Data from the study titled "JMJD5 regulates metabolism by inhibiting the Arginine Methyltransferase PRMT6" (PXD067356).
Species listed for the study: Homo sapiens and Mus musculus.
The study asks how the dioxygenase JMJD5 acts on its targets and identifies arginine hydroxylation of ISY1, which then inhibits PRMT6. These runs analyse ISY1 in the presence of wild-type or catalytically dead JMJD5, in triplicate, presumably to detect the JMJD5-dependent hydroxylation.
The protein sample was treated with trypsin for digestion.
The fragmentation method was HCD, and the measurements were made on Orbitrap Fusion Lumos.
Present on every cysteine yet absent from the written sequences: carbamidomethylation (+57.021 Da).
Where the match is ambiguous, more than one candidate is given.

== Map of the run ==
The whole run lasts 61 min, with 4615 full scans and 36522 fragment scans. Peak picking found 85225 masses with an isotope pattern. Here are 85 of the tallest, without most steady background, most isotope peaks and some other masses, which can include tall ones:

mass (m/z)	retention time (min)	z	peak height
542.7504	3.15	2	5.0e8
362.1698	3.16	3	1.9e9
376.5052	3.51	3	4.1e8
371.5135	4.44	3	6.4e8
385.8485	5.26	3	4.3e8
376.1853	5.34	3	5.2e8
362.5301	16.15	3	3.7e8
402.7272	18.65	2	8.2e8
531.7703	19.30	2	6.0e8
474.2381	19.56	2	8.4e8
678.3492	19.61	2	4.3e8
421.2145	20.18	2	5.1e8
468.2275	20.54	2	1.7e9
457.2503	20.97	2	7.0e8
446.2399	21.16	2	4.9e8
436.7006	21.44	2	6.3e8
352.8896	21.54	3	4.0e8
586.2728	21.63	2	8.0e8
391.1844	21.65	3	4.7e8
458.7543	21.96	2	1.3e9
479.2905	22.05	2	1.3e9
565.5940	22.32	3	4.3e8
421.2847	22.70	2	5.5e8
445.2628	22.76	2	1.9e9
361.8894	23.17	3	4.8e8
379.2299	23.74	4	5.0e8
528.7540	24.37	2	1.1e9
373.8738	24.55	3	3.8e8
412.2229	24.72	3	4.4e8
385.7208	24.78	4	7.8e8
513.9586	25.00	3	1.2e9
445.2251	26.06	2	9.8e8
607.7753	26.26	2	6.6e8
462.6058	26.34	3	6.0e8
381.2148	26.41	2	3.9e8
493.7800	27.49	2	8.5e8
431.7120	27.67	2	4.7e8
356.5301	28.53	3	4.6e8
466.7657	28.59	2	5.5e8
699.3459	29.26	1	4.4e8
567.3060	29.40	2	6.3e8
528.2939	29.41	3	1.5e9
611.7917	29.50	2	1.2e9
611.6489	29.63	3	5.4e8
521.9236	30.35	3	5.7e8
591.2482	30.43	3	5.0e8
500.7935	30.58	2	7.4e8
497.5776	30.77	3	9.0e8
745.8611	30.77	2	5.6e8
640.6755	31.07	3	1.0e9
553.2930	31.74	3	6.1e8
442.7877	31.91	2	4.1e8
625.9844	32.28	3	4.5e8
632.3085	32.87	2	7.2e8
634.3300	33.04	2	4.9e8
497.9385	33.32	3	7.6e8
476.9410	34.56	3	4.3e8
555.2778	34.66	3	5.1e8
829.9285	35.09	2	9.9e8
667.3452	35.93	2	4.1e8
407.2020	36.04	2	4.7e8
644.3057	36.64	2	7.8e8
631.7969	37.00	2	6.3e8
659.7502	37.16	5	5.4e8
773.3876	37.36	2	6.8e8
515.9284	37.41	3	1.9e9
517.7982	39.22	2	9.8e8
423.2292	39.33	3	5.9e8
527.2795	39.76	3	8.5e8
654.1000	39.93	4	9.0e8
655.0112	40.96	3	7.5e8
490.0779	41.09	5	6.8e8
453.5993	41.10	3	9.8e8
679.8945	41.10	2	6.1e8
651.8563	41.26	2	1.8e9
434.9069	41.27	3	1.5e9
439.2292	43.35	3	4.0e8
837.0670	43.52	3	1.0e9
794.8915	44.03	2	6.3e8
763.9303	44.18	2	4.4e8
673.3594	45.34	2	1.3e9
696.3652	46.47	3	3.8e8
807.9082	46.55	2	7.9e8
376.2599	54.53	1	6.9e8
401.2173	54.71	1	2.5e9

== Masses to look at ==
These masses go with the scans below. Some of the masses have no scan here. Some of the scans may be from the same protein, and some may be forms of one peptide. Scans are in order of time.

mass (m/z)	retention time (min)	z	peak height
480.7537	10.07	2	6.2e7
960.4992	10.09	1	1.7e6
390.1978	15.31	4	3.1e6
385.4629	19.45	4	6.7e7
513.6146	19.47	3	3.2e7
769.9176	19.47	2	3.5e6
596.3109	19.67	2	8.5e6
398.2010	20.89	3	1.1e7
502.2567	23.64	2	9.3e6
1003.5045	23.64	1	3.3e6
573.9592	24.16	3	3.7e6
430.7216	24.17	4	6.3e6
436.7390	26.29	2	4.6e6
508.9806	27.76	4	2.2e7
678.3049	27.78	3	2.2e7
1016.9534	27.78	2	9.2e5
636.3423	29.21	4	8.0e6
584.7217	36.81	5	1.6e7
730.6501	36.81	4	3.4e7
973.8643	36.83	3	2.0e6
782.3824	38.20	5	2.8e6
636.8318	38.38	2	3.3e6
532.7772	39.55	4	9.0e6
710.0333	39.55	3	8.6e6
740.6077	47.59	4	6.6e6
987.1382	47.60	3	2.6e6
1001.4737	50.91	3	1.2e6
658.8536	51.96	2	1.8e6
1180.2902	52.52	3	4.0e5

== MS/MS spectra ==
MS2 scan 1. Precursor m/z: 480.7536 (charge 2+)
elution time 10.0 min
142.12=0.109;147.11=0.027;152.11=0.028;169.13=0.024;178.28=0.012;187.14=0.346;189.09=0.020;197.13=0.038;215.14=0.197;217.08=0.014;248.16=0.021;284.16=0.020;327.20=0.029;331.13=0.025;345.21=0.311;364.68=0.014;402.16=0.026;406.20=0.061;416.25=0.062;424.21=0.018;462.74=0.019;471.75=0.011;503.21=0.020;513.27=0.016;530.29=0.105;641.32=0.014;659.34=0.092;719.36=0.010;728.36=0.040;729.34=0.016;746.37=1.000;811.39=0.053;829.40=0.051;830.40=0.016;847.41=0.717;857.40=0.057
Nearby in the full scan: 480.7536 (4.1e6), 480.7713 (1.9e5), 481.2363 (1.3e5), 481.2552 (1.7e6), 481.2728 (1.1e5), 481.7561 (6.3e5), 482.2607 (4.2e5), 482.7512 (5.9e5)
Best candidate: ITSENAPTK 99%
Protein: Pleckstrin homology domain-containing family A member 5 (PLEKHA5, Q9HAU0)
Fragment matches: 147.11 y1, 187.14 a2, 189.09 int. TS, 197.13 b2-H2O, 215.14 b2, 217.08 int. SE, 248.16 y2, 284.16 b3-H2O, 327.20 y3-H2O, 331.13 int. SEN, 345.21 y3, 364.68 y7-H2O^2, 402.16 int. SENA, 416.25 y4, 424.21 y8^2, 471.75 precursor-H2O^2, 513.27 y5-NH3, 530.29 y5, 641.32 y6-H2O, 659.34 y6, 728.36 y7-H2O, 729.34 y7-NH3, 746.37 y7, 829.40 y8-H2O, 830.40 y8-NH3, 847.41 y8

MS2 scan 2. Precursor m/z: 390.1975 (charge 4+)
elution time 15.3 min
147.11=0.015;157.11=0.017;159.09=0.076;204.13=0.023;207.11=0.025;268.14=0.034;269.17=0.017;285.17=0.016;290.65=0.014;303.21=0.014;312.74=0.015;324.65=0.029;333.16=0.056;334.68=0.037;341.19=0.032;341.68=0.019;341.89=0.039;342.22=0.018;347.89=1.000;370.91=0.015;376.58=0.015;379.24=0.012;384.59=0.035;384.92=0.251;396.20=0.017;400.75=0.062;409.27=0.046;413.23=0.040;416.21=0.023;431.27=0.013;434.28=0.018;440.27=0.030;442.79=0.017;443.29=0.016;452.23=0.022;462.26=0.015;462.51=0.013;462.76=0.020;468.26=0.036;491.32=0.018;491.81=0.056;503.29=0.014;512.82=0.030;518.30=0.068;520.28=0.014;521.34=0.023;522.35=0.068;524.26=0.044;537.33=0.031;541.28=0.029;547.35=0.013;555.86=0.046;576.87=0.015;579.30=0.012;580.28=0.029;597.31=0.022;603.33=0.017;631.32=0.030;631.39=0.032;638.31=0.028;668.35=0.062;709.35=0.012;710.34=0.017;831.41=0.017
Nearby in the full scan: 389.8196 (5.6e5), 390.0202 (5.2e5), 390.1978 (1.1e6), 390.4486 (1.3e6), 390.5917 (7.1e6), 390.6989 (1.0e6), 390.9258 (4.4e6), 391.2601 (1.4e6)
Best candidate: QRQQWYAQQHGK 99%
Protein: Protein salvador homolog 1 (SAV1, Q9H4B6)
Fragment matches: 147.11 y1, 159.09 immonium W, 204.13 y2, 268.14 b2-NH3, 285.17 b2, 290.65 y5-NH3^2, 334.68 y6^2, 341.19 y3, 396.20 b3-NH3, 413.23 b3, 416.21 y7^2, 524.26 b4-NH3, 541.28 b4, 580.28 y5-NH3, 597.31 y5, 668.35 y6, 709.35 b5-H2O, 710.34 b5-NH3, 831.41 y7

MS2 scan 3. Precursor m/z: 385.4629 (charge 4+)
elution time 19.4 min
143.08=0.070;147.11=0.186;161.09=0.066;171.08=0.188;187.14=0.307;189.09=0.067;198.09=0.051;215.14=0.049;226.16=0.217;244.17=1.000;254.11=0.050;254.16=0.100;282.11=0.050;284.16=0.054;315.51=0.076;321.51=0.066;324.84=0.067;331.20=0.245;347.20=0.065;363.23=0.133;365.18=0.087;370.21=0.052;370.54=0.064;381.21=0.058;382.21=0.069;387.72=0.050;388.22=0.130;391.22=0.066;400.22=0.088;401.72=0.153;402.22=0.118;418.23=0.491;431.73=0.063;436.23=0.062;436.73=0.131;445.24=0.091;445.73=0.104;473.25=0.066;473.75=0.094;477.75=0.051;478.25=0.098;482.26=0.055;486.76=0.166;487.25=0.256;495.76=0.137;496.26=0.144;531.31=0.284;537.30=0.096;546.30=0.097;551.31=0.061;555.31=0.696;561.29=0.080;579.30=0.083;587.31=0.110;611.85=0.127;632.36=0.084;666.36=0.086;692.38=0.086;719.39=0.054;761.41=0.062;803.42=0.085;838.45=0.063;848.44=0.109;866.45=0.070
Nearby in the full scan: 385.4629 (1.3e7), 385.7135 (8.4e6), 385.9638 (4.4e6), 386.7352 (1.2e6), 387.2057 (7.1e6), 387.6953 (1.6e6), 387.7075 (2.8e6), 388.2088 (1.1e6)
Best candidate: QSTLPRHSTLSSPK 99%
Protein: Pleckstrin homology domain-containing family A member 5 (PLEKHA5, Q9HAU0)
Fragment matches: 147.11 y1, 161.09 int. ST-CO, 171.08 int. ST-H2O, 187.14 int. TL-CO, 189.09 int. ST, 198.09 b2-H2O, 215.14 int. TL, 226.16 y2-H2O, 244.17 y2, 254.16 int. PR, 331.20 y3, 370.54 y10^3, 381.21 precursor-NH3^4, 391.22 int. PRH, 400.22 y4-H2O, 401.72 b7-H2O^2, 402.22 b7-NH3^2, 418.23 y4, 445.24 b8-H2O^2, 445.73 b8-NH3^2, 495.76 b9-H2O^2, 496.26 b9-NH3^2, 531.31 y5, 546.30 y10-H2O^2, 555.31 y10^2, 579.30 int. PRHST, 611.85 y11^2, 632.36 y6, 666.36 b6-NH3, 692.38 int. PRHSTL, 719.39 y7, 803.42 b7-NH3

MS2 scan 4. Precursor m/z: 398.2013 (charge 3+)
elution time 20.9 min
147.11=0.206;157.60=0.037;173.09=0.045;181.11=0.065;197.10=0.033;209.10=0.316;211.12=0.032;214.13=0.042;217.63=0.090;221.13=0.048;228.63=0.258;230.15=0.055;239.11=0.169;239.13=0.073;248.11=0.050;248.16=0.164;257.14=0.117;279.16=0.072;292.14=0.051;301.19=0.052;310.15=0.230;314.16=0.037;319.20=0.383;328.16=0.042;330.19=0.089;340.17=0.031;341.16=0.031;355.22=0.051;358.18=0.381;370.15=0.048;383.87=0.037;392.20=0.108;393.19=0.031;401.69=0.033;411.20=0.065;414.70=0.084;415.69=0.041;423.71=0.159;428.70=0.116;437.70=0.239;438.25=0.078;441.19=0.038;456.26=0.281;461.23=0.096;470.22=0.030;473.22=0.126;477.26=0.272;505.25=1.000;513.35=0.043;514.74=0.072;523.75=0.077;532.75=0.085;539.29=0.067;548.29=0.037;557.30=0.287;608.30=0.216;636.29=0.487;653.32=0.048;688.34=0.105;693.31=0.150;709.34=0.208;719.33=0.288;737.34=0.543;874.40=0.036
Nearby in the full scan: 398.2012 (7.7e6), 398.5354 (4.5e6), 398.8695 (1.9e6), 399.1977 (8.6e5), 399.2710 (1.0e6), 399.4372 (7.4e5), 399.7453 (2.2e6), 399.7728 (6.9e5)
Best candidate: [Carbamyl]-GRTFMTHATK 85%; or anything else 15%
Protein: Cleavage and polyadenylation specificity factor subunit 3 (CPSF3, Q9UKF6)
Fragment matches: 147.11 y1, 173.09 int. AT, 181.11 int. HA-CO, 209.10 int. HA, 211.12 int. TH-CO, 228.63 y4^2, 230.15 y2-H2O, 239.11 int. TH, 248.16 y2, 257.14 b2, 279.16 y5^2, 292.14 int. THA-H2O, 301.19 y3-H2O, 310.15 int. THA, 319.20 y3, 330.19 a3, 340.17 b3-H2O, 341.16 b3-NH3, 358.18 b3, 370.15 int. MTH, 392.20 precursor-H2O^3, 411.20 int. THAT, 428.70 b7-H2O^2, 437.70 b7^2, 438.25 y4-H2O, 441.19 int. MTHA, 456.26 y4, 473.22 b8^2, 477.26 a4, 505.25 b4, 514.74 b9-H2O^2, 523.75 b9^2, 539.29 y5-H2O, 557.30 y5, 608.30 a5, 636.29 b5, 688.34 y6, 709.34 a6, 719.33 b6-H2O, 737.34 b6, 874.40 b7

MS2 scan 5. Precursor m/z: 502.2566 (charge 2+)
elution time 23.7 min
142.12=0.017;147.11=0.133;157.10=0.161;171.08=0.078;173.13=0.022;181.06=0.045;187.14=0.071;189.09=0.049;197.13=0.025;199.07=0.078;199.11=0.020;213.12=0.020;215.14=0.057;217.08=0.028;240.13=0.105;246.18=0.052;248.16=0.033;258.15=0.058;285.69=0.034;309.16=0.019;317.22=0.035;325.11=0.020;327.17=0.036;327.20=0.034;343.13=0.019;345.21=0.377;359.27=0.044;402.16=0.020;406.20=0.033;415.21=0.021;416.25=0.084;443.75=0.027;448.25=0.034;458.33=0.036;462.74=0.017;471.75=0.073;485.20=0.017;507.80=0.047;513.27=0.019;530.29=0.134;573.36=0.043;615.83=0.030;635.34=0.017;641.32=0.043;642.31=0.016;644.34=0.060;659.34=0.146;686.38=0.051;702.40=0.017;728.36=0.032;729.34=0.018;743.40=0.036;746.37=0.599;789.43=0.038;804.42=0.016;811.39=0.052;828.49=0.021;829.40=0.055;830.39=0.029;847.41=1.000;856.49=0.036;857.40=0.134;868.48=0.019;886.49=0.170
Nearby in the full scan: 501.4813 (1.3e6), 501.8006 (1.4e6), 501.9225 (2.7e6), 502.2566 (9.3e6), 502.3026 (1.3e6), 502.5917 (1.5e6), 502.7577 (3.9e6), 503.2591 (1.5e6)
Compared with scan 1, this peptide measures about 43.01 Da heavier. The peaks in common include scan 1's y1, y2, y3, y4, y5, y6, y7 and y8. Shifted by that mass: that scan's b2 to 258.15.
Best candidate: [Carbamyl]-ITSENAPTK 85%; or anything else 15%
Protein: Pleckstrin homology domain-containing family A member 5 (PLEKHA5, Q9HAU0)
Fragment matches: 147.11 y1, 157.10 b1, 171.08 int. TS-H2O, 189.09 int. TS, 199.07 int. SE-H2O, 199.11 int. PT, 217.08 int. SE, 240.13 b2-H2O, 248.16 y2, 258.15 b2, 327.17 b3-H2O, 327.20 y3-H2O, 345.21 y3, 402.16 int. SENA, 415.21 y8-H2O^2, 416.25 y4, 513.27 y5-NH3, 530.29 y5, 641.32 y6-H2O, 642.31 y6-NH3, 659.34 y6, 728.36 y7-H2O, 729.34 y7-NH3, 746.37 y7, 829.40 y8-H2O, 830.39 y8-NH3, 847.41 y8, 857.40 b8

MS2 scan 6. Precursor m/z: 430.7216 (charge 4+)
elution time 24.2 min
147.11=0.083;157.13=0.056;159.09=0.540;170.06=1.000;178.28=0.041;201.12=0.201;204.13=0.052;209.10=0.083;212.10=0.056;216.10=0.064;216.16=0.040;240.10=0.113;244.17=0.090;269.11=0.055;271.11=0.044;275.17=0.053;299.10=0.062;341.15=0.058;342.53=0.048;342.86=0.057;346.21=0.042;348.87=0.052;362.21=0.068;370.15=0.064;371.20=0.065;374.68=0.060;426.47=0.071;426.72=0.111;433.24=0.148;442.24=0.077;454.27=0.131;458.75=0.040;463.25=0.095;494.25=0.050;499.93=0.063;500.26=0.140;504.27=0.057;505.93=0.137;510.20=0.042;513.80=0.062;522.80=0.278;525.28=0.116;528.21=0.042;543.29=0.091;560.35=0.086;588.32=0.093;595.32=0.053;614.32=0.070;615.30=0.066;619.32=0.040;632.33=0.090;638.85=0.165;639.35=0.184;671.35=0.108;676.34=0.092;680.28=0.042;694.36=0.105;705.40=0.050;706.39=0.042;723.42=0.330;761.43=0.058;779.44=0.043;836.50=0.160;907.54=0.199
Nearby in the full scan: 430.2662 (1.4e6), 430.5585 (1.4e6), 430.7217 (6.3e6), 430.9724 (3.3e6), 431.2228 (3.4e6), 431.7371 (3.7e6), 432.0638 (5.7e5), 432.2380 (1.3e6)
Best candidate: WEQTMHAIYERKK 99%
Protein: Malonyl-CoA-acyl carrier protein transacylase, mitochondrial (MCAT, Q8IVS2)
Fragment matches: 147.11 y1, 159.09 immonium W, 216.16 y3^2, 348.87 y8^3, 362.21 y5^2, 370.15 int. TMH, 426.47 precursor-NH3^4, 426.72 precursor-NH3^4 iso1, 454.27 y7^2, 513.80 y8-H2O^2, 522.80 y8^2, 528.21 b4-NH3, 560.35 y4, 588.32 y9^2, 638.85 y10^2, 639.35 y10^2 iso1, 694.36 y11-NH3^2, 705.40 y5-H2O, 706.39 y5-NH3, 723.42 y5, 836.50 y6, 907.54 y7

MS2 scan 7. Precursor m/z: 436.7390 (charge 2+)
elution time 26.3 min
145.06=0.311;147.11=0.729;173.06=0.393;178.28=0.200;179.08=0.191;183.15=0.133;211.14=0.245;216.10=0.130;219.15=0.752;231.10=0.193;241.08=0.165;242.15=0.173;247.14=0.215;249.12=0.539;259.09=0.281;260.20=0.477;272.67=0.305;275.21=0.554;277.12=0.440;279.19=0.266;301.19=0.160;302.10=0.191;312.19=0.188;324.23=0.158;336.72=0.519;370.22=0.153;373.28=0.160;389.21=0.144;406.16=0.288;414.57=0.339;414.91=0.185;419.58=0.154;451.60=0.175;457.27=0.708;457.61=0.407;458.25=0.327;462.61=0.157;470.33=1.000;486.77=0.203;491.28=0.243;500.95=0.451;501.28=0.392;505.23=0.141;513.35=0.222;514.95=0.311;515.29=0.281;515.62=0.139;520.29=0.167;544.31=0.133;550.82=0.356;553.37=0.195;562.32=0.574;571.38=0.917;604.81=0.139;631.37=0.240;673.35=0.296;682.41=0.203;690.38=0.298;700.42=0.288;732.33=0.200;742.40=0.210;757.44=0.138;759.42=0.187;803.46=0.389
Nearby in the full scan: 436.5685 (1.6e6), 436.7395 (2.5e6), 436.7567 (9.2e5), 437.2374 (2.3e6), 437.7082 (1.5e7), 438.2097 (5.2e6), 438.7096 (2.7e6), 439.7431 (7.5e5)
Best candidate: DGETPLIK 99%
Protein: Kinase D-interacting substrate of 220 kDa (KIDINS220, Q9ULH0)
Fragment matches: 145.06 a2, 147.11 y1, 173.06 b2, 260.20 y2, 302.10 b3, 312.19 int. TPL, 324.23 int. PLI, 370.22 y7-H2O^2, 373.28 y3, 470.33 y4, 553.37 y5-H2O, 571.38 y5, 682.41 y6-H2O, 700.42 y6, 757.44 y7

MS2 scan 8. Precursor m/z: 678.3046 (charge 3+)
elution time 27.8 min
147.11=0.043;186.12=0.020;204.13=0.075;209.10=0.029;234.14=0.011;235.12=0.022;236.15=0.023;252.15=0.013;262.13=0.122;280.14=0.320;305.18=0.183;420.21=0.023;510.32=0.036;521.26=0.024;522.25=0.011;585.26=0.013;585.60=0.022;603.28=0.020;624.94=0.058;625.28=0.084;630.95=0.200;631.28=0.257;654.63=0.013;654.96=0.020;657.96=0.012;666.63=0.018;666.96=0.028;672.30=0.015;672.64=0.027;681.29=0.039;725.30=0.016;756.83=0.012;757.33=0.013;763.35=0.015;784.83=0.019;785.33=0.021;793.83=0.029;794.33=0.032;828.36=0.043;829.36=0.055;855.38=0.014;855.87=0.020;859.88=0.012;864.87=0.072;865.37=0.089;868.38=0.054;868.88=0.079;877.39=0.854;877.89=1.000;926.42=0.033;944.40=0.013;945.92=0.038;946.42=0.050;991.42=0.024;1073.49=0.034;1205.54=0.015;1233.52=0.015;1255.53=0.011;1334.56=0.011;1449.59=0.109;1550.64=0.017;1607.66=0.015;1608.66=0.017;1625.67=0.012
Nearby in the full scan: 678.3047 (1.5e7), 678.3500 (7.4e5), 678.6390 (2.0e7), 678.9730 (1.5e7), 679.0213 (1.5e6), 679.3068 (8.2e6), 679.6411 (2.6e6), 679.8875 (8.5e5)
Best candidate: AAHPNMRTYYFCTDTGK 99%
Protein: Pleckstrin homology domain-containing family A member 5 (PLEKHA5, Q9HAU0)
Fragment matches: 147.11 y1, 186.12 y2-H2O, 204.13 y2, 209.10 int. AH, 235.12 int. HP, 252.15 a3, 262.13 b3-H2O, 280.14 b3, 305.18 y3, 420.21 y4, 521.26 y5, 585.26 y14^3, 585.60 y14^3 iso1, 603.28 b10^2, 630.95 y15^3, 631.28 y15^3 iso1, 654.63 y16^3, 654.96 y16^3 iso1, 672.30 precursor-H2O^3, 672.64 precursor-NH3^3, 681.29 y6, 756.83 b12^2, 757.33 b12^2 iso1, 763.35 int. PNMRTY, 828.36 y7, 864.87 b14^2, 865.37 b14^2 iso1, 868.38 y14-H2O^2, 868.88 y14-NH3^2, 877.39 y14^2, 877.89 y14^2 iso1, 945.92 y15^2, 946.42 y15^2 iso1, 991.42 y8, 1255.53 y10

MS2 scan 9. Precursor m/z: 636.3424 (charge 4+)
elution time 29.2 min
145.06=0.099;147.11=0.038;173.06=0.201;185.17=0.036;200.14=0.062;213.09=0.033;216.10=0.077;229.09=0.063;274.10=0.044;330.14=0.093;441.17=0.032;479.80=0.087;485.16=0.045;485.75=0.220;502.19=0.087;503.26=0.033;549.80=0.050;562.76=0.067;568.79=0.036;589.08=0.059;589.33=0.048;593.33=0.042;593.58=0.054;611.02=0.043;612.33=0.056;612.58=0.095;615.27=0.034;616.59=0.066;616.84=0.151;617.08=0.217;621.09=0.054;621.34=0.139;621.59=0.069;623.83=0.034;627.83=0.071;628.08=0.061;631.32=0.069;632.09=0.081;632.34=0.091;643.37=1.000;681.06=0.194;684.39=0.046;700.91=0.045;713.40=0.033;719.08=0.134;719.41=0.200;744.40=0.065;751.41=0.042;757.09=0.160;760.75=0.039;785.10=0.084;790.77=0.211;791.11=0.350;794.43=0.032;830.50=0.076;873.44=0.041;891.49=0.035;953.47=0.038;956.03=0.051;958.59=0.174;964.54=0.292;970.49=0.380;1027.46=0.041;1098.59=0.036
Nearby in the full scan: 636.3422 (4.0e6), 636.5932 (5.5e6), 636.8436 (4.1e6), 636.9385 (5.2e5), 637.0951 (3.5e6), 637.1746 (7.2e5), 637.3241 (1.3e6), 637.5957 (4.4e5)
Best candidate: [Carbamyl]-ETNNIPNHRVLIKPEIQNNQK 85%; or anything else 15%
Protein: Pleckstrin homology domain-containing family A member 5 (PLEKHA5, Q9HAU0)
Fragment matches: 145.06 a1, 147.11 y1, 173.06 b1, 216.10 int. TN, 229.09 int. NN, 274.10 b2, 330.14 int. TNN, 485.16 b4-NH3, 485.75 y8^2, 502.19 b4, 503.26 y4, 549.80 y9^2, 593.33 y20^4, 593.58 y20^4 iso1, 611.02 y15^3, 615.27 b5, 631.32 y5, 632.09 precursor-NH3^4, 632.34 precursor-NH3^4 iso1, 643.37 y16^3, 681.06 y17^3, 719.08 y18^3, 719.41 y18^3 iso1, 744.40 y6, 757.09 y19^3, 790.77 y20^3, 791.11 y20^3 iso1, 873.44 y7, 953.47 y8-NH3, 956.03 y16-NH3^2, 964.54 y16^2, 970.49 y8, 1098.59 y9

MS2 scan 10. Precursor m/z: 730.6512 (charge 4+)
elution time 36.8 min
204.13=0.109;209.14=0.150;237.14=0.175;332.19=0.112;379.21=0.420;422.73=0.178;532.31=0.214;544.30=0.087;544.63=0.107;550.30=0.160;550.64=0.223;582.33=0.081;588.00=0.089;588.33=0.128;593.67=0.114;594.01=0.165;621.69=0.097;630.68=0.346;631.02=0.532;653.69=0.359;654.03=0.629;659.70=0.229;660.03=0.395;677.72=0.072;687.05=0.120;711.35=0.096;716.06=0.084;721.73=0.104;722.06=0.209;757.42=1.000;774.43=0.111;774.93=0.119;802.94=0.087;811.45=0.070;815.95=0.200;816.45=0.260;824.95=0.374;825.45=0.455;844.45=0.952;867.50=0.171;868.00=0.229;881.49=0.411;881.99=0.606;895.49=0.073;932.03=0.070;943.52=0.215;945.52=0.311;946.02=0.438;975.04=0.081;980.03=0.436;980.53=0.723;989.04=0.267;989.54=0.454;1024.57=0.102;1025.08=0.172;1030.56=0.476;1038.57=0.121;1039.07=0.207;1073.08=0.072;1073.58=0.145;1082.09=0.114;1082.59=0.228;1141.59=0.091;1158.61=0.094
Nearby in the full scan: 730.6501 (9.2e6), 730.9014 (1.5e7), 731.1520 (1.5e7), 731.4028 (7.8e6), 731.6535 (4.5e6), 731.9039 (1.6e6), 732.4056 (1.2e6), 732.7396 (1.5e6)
Best candidate: HVYVPDRRSVPAGLTLQSVSPQSLQGK 90%
Protein: Pleckstrin homology domain-containing family A member 5 (PLEKHA5, Q9HAU0)
Fragment matches: 204.13 y2, 209.14 a2, 237.14 b2, 332.19 y3, 379.21 y7^2, 422.73 y8^2, 532.31 y5, 550.30 b15^3, 550.64 b15^3 iso1, 588.00 b16^3, 588.33 b16^3 iso1, 630.68 b17^3, 631.02 b17^3 iso1, 659.70 b18^3, 660.03 b18^3 iso1, 711.35 b6, 721.73 b20^3, 722.06 b20^3 iso1, 757.42 y7, 774.43 b14^2, 774.93 b14^2 iso1, 815.95 b15-H2O^2, 816.45 b15-H2O^2 iso1, 824.95 b15^2, 825.45 b15^2 iso1, 844.45 y8, 881.49 b16^2, 881.99 b16^2 iso1, 943.52 y9, 945.52 b17^2, 946.02 b17^2 iso1, 980.03 b18-H2O^2, 980.53 b18-NH3^2, 989.04 b18^2, 989.54 b18^2 iso1, 1030.56 y10, 1038.57 b19^2, 1039.07 b19^2 iso1, 1073.08 b20-H2O^2, 1073.58 b20-NH3^2, 1082.09 b20^2, 1082.59 b20^2 iso1, 1141.59 y11-NH3, 1158.61 y11

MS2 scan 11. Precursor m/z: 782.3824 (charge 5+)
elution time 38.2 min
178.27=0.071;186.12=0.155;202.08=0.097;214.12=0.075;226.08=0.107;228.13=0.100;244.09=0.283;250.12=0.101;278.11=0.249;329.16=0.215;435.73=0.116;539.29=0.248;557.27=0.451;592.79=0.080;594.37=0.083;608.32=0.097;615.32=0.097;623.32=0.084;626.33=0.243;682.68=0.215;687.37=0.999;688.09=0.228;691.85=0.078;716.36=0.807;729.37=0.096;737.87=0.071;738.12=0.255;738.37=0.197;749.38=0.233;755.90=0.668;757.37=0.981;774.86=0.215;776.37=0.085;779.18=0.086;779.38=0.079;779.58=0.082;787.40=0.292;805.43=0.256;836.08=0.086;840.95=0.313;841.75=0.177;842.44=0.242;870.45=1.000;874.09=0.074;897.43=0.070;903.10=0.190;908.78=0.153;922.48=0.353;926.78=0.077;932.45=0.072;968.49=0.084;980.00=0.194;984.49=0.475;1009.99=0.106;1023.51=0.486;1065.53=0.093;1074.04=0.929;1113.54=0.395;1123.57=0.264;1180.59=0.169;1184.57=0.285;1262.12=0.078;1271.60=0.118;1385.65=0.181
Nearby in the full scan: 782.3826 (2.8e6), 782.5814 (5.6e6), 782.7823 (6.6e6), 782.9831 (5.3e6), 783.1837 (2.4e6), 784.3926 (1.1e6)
Best candidate: [Carbamyl]-ERPISMINEASNYNVTSDYAVHPMSPVGRTSRASK 70%; or anything else 30%
Protein: Pleckstrin homology domain-containing family A member 5 (PLEKHA5, Q9HAU0), if the peptide is right
Fragment matches: 186.12 int. NV-CO, 202.08 int. SN, 214.12 int. NV, 226.08 int. NE-H2O, 228.13 int. IN, 244.09 int. NE, 250.12 int. NY-CO, 278.11 int. NY, 329.16 b2, 435.73 b7^2, 539.29 b4, 557.27 b9^2, 592.79 b10^2, 608.32 b5-H2O, 615.32 y17^3, 626.33 b5, 682.68 y19^3, 687.37 y13^2, 716.36 y20^3, 729.37 a6, 749.38 y21^3, 755.90 y14^2, 757.37 b6, 774.86 b13^2, 787.40 y22^3, 805.43 y15^2, 840.95 y16^2, 841.75 y23^3, 870.45 b7, 908.78 y25^3, 922.48 y17^2, 932.45 y26^3, 980.00 y18^2, 984.49 b8, 1023.51 y19^2, 1065.53 y20-NH3^2, 1074.04 y20^2, 1113.54 b9, 1123.57 y21^2, 1180.59 y22^2, 1184.57 b10, 1262.12 y23^2, 1271.60 b11, 1385.65 b12

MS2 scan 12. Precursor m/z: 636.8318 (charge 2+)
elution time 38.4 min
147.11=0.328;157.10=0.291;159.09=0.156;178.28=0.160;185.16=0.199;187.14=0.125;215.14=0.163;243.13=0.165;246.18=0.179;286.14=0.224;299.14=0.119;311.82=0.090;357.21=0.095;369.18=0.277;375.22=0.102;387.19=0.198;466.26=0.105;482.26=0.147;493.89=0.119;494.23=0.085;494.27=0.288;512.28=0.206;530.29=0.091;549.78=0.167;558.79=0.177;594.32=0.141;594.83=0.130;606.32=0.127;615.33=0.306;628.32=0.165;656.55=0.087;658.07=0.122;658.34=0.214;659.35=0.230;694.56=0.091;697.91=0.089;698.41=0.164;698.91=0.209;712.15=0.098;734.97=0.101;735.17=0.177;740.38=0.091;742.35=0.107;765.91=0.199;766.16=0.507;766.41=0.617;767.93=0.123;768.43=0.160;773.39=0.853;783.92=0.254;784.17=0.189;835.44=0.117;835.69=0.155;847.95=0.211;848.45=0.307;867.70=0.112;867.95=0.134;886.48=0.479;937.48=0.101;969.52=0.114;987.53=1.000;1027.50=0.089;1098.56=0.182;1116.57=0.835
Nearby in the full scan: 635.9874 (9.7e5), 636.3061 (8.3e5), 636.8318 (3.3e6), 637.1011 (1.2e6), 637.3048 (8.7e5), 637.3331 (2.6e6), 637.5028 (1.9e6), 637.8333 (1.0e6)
Best candidate: [Carbamyl]-IETINFHEVK 85%; or anything else 15%
Protein: Cleavage and polyadenylation specificity factor subunit 3 (CPSF3, Q9UKF6)
Fragment matches: 147.11 y1, 157.10 b1, 187.14 int. TI-CO, 215.14 int. TI, 246.18 y2, 286.14 b2, 357.21 y3-H2O, 369.18 b3-H2O, 375.22 y3, 387.19 b3, 482.26 b4-H2O, 494.27 y8^2, 512.28 y4, 549.78 y9-H2O^2, 558.79 y9^2, 628.32 precursor-NH3^2, 659.35 y5, 773.39 y6, 886.48 y7, 969.52 y8-H2O, 987.53 y8, 1098.56 y9-H2O, 1116.57 y9

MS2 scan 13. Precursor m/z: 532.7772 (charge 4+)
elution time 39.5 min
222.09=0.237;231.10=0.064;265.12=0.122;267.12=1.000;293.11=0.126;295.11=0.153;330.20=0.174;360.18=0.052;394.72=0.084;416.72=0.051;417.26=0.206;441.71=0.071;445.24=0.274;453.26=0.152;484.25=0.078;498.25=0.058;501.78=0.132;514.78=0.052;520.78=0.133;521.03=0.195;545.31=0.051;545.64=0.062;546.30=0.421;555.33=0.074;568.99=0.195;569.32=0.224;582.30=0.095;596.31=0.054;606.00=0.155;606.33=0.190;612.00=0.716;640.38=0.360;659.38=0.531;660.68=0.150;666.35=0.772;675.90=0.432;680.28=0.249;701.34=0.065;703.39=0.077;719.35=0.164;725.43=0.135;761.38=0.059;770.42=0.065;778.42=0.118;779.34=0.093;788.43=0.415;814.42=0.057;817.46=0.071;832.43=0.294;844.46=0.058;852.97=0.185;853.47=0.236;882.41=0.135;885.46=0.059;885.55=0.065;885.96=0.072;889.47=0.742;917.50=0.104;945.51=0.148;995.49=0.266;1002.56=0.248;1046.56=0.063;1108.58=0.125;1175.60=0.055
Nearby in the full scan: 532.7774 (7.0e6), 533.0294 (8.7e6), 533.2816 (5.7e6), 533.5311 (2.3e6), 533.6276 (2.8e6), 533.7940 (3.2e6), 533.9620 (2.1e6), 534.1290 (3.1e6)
Best candidate: MYEAYRQALLTELENRK 99%
Protein: Protein salvador homolog 1 (SAV1, Q9H4B6)
Fragment matches: 231.10 int. TE, 265.12 int. YE-CO, 267.12 a2, 293.11 int. YE, 295.11 b2, 330.20 y5^2, 394.72 y6^2, 417.26 y3, 445.24 y7^2, 501.78 y8^2, 545.31 y13^3, 545.64 y13^3 iso1, 546.30 y4, 568.99 y14^3, 569.32 y14^3 iso1, 612.00 y15^3, 659.38 y5, 666.35 y16^3, 770.42 y6-H2O, 788.43 y6, 817.46 y13^2, 844.46 y14-NH3^2, 852.97 y14^2, 853.47 y14^2 iso1, 889.47 y7, 917.50 y15^2, 1002.56 y8

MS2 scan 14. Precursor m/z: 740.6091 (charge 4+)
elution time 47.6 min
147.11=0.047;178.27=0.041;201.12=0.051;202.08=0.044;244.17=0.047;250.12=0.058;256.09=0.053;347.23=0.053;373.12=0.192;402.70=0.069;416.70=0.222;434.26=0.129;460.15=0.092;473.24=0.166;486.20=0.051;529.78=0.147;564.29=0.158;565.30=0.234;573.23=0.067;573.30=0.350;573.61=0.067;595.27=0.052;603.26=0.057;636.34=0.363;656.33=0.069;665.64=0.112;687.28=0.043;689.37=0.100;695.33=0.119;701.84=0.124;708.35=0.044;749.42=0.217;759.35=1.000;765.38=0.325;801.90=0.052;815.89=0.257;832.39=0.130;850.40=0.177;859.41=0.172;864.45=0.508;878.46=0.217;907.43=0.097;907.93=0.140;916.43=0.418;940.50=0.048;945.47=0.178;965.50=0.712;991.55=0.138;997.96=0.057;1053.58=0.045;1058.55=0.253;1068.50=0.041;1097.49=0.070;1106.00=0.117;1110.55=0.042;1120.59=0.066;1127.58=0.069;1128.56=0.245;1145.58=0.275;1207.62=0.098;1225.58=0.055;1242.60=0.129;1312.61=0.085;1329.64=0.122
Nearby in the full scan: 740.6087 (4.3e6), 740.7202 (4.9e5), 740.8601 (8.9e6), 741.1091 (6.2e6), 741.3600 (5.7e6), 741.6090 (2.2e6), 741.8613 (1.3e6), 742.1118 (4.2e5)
Best candidate: RNFNYHILSPCDLSNYTDLAMSTVK 99%
Protein: Cleavage and polyadenylation specificity factor subunit 3 (CPSF3, Q9UKF6)
Fragment matches: 147.11 y1, 201.12 int. LS, 202.08 int. SN, 347.23 y3, 373.12 int. PCD, 416.70 b6^2, 434.26 y4, 460.15 int. SPCD, 473.24 b7^2, 486.20 int. PCDL, 529.78 b8^2, 564.29 b9-H2O^2, 565.30 y5, 573.23 int. PCDLS, 573.30 b9^2, 636.34 y6, 665.64 b16^3, 687.28 int. PCDLSN, 695.33 b5, 701.84 b11^2, 749.42 y7, 759.35 b12^2, 815.89 b13^2, 832.39 b6, 850.40 b14-H2O^2, 859.41 b14^2, 864.45 y8, 907.43 b15-H2O^2, 907.93 y16^2, 916.43 b15^2, 945.47 b7, 965.50 y9, 997.96 b16^2, 1058.55 b8, 1097.49 b18-NH3^2, 1106.00 b18^2, 1110.55 y10-H2O, 1127.58 b9-H2O, 1128.56 y10, 1145.58 b9, 1225.58 y11-NH3, 1242.60 y11, 1312.61 y12-NH3, 1329.64 y12

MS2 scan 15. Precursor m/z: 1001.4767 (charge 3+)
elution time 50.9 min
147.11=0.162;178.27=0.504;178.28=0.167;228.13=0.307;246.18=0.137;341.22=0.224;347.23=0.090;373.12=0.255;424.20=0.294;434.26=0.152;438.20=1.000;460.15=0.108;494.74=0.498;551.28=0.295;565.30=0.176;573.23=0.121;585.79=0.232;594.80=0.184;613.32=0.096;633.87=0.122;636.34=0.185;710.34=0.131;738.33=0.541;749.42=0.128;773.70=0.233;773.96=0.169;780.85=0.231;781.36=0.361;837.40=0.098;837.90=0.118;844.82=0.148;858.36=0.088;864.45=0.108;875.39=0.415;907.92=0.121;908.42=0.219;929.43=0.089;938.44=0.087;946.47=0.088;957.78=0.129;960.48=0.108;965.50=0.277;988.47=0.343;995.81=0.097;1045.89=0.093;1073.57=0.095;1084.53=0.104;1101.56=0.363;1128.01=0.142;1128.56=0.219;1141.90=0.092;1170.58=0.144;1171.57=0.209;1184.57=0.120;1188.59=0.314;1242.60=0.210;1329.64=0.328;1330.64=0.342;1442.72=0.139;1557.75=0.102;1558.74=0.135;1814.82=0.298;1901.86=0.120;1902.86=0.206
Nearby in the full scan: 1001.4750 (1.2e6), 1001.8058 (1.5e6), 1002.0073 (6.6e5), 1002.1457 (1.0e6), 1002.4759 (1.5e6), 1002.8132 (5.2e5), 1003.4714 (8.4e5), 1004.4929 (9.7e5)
Relative to scan 14, this peptide measures about 43.00 Da heavier. Recurring here: that scan's y6, y7, y8, y9, y10, y11, y12 and y16^2. Moved by the same mass, divided by the ion's charge: that scan's b5 to 738.33, b6 to 875.39, b6^2 to 438.20, b7 to 988.47, b7^2 to 494.74.
Best candidate: [Carbamyl]-RNFNYHILSPCDLSNYTDLAMSTVK 75%; or anything else 25%
Protein: Cleavage and polyadenylation specificity factor subunit 3 (CPSF3, Q9UKF6), if the peptide is right
Fragment matches: 147.11 y1, 246.18 y2, 347.23 y3, 373.12 int. PCD, 434.26 y4, 438.20 b6^2, 460.15 int. SPCD, 494.74 b7^2, 551.28 b8^2, 565.30 y5, 573.23 int. PCDLS, 585.79 b9-H2O^2, 594.80 b9^2, 636.34 y6, 710.34 a5, 738.33 b5, 749.42 y7, 780.85 b12^2, 781.36 b12^2 iso1, 837.40 b13^2, 837.90 b13^2 iso1, 858.36 b6-NH3, 864.45 y8, 875.39 b6, 907.92 y16^2, 908.42 y16^2 iso1, 929.43 b15-NH3^2, 960.48 a7, 965.50 y9, 988.47 b7, 995.81 precursor-NH3^3, 1073.57 a8, 1084.53 b8-NH3, 1101.56 b8, 1128.56 y10, 1170.58 b9-H2O, 1171.57 b9-NH3, 1188.59 b9, 1242.60 y11, 1329.64 y12, 1330.64 y12 iso1, 1442.72 y13, 1557.75 y14, 1558.74 y14 iso1, 1814.82 y16, 1901.86 y17, 1902.86 y17 iso1

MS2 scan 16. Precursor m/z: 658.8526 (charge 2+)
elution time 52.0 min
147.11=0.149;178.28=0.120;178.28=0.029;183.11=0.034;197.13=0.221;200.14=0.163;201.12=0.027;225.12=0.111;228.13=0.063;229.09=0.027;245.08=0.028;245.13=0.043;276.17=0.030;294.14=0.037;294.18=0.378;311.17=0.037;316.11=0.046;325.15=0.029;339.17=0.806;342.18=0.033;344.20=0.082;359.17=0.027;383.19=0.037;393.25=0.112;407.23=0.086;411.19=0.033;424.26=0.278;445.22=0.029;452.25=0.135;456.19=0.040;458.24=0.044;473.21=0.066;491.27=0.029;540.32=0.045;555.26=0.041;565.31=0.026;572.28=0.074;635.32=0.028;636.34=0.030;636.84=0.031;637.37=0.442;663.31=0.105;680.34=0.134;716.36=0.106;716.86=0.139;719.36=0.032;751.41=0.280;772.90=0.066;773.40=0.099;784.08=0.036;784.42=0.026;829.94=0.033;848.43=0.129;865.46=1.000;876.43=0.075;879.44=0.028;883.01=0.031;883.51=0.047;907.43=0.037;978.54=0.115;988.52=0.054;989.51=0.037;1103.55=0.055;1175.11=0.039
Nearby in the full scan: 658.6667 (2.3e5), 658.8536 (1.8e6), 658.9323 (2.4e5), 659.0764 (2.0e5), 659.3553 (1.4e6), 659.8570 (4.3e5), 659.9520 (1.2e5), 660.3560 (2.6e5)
Best candidate: [Gln->pyro-Glu]-QININNPFVFK 99%
Protein: Cleavage and polyadenylation specificity factor subunit 3 (CPSF3, Q9UKF6)
Fragment matches: 147.11 y1, 197.13 a2, 200.14 int. IN-CO, 225.12 b2, 228.13 int. IN, 229.09 int. NN, 245.13 int. PF, 276.17 y2-H2O, 294.18 y2, 311.17 a3, 339.17 b3, 342.18 int. NIN, 344.20 int. PFV, 359.17 int. NPF, 393.25 y3, 424.26 a4, 452.25 b4, 458.24 int. NPFV, 473.21 int. NNPF, 491.27 int. PFVF, 540.32 y4, 637.37 y5, 663.31 b6-NH3, 680.34 b6, 751.41 y6, 848.43 y7-NH3, 865.46 y7, 907.43 b8-NH3, 978.54 y8

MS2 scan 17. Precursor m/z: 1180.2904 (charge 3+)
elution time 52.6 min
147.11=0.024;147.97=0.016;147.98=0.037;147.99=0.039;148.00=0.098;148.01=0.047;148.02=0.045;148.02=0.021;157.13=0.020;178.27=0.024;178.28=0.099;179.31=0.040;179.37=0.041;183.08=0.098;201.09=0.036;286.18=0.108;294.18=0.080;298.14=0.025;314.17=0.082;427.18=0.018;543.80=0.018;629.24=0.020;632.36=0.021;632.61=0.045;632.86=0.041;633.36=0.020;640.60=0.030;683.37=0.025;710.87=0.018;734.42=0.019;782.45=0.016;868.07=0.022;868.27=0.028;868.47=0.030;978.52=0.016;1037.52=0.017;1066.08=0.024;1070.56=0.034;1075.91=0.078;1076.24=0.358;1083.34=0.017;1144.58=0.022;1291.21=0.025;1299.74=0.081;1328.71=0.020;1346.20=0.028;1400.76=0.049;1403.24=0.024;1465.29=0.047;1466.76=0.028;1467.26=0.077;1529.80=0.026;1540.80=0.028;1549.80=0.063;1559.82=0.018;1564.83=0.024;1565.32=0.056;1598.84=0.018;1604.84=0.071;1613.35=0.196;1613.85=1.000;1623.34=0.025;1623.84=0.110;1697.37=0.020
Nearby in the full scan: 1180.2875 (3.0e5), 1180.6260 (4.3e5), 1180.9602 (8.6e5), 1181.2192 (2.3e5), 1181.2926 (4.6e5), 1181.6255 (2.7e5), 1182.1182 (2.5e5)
Best candidate: [Acetyl]-SAIPAEESDQLLIRPLGAGQEVGRSCIILEFK 35%; or anything else 65%
Protein: Cleavage and polyadenylation specificity factor subunit 3 (CPSF3, Q9UKF6), if the peptide is right
Fragment matches: 147.11 y1, 183.08 b2-H2O, 201.09 b2, 286.18 a3, 294.18 y2, 298.14 int. PAE, 314.17 b3, 427.18 int. PAEE, 629.24 int. PAEESD, 632.36 y5-NH3, 978.52 y18-H2O^2, 1075.91 y29^3, 1564.83 y28^2, 1565.32 y28^2 iso1, 1604.84 y29-NH3^2, 1613.35 y29^2, 1623.34 b30^2

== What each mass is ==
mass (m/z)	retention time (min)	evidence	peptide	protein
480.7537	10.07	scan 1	ITSENAPTK	PLEKHA5
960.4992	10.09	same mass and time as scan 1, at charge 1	ITSENAPTK	PLEKHA5
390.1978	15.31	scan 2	QRQQWYAQQHGK	SAV1
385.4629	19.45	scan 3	QSTLPRHSTLSSPK	PLEKHA5
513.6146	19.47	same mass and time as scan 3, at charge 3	QSTLPRHSTLSSPK	PLEKHA5
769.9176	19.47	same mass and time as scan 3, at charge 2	QSTLPRHSTLSSPK	PLEKHA5
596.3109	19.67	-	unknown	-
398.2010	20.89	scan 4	[Carbamyl]-GRTFMTHATK	CPSF3
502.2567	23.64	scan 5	[Carbamyl]-ITSENAPTK	PLEKHA5
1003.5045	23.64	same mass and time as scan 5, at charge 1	[Carbamyl]-ITSENAPTK	PLEKHA5
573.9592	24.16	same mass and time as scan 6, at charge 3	WEQTMHAIYERKK	MCAT
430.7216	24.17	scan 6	WEQTMHAIYERKK	MCAT
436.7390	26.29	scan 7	DGETPLIK	KIDINS220
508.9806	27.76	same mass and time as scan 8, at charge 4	AAHPNMRTYYFCTDTGK	PLEKHA5
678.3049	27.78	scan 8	AAHPNMRTYYFCTDTGK	PLEKHA5
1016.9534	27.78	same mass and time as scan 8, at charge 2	AAHPNMRTYYFCTDTGK	PLEKHA5
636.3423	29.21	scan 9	[Carbamyl]-ETNNIPNHRVLIKPEIQNNQK	PLEKHA5
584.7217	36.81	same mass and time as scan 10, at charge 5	HVYVPDRRSVPAGLTLQSVSPQSLQGK	PLEKHA5
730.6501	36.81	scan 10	HVYVPDRRSVPAGLTLQSVSPQSLQGK	PLEKHA5
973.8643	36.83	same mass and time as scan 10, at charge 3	HVYVPDRRSVPAGLTLQSVSPQSLQGK	PLEKHA5
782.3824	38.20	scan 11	[Carbamyl]-ERPISMINEASNYNVTSDYAVHPMSPVGRTSRASK (uncertain)	PLEKHA5, if the peptide is right
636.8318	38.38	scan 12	[Carbamyl]-IETINFHEVK	CPSF3
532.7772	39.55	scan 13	MYEAYRQALLTELENRK	SAV1
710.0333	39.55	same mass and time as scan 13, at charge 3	MYEAYRQALLTELENRK	SAV1
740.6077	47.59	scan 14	RNFNYHILSPCDLSNYTDLAMSTVK	CPSF3
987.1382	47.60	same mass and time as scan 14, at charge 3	RNFNYHILSPCDLSNYTDLAMSTVK	CPSF3
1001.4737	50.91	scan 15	[Carbamyl]-RNFNYHILSPCDLSNYTDLAMSTVK (uncertain)	CPSF3, if the peptide is right
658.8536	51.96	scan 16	[Gln->pyro-Glu]-QININNPFVFK	CPSF3
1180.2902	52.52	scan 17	[Acetyl]-SAIPAEESDQLLIRPLGAGQEVGRSCIILEFK (only a guess)	CPSF3, if the peptide is right

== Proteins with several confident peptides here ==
- Scans 1, 3, 5, 8, 9 and 10: 5 peptides of Pleckstrin homology domain-containing family A member 5 (PLEKHA5, Q9HAU0). These scans cover residues 238-254, 280-309, 515-528 and 588-614 of its 1116 residues. Scan 11 may belong here too.
- Scans 2 and 13: 2 peptides of Protein salvador homolog 1 (SAV1, Q9H4B6). These scans cover residues 353-381 of its 383 residues.
- Scans 4, 12, 14 and 16: 4 peptides of Cleavage and polyadenylation specificity factor subunit 3 (CPSF3, Q9UKF6). These scans cover residues 91-100, 135-144, 296-306 and 488-512 of its 684 residues. Scans 15 and 17 may belong here too.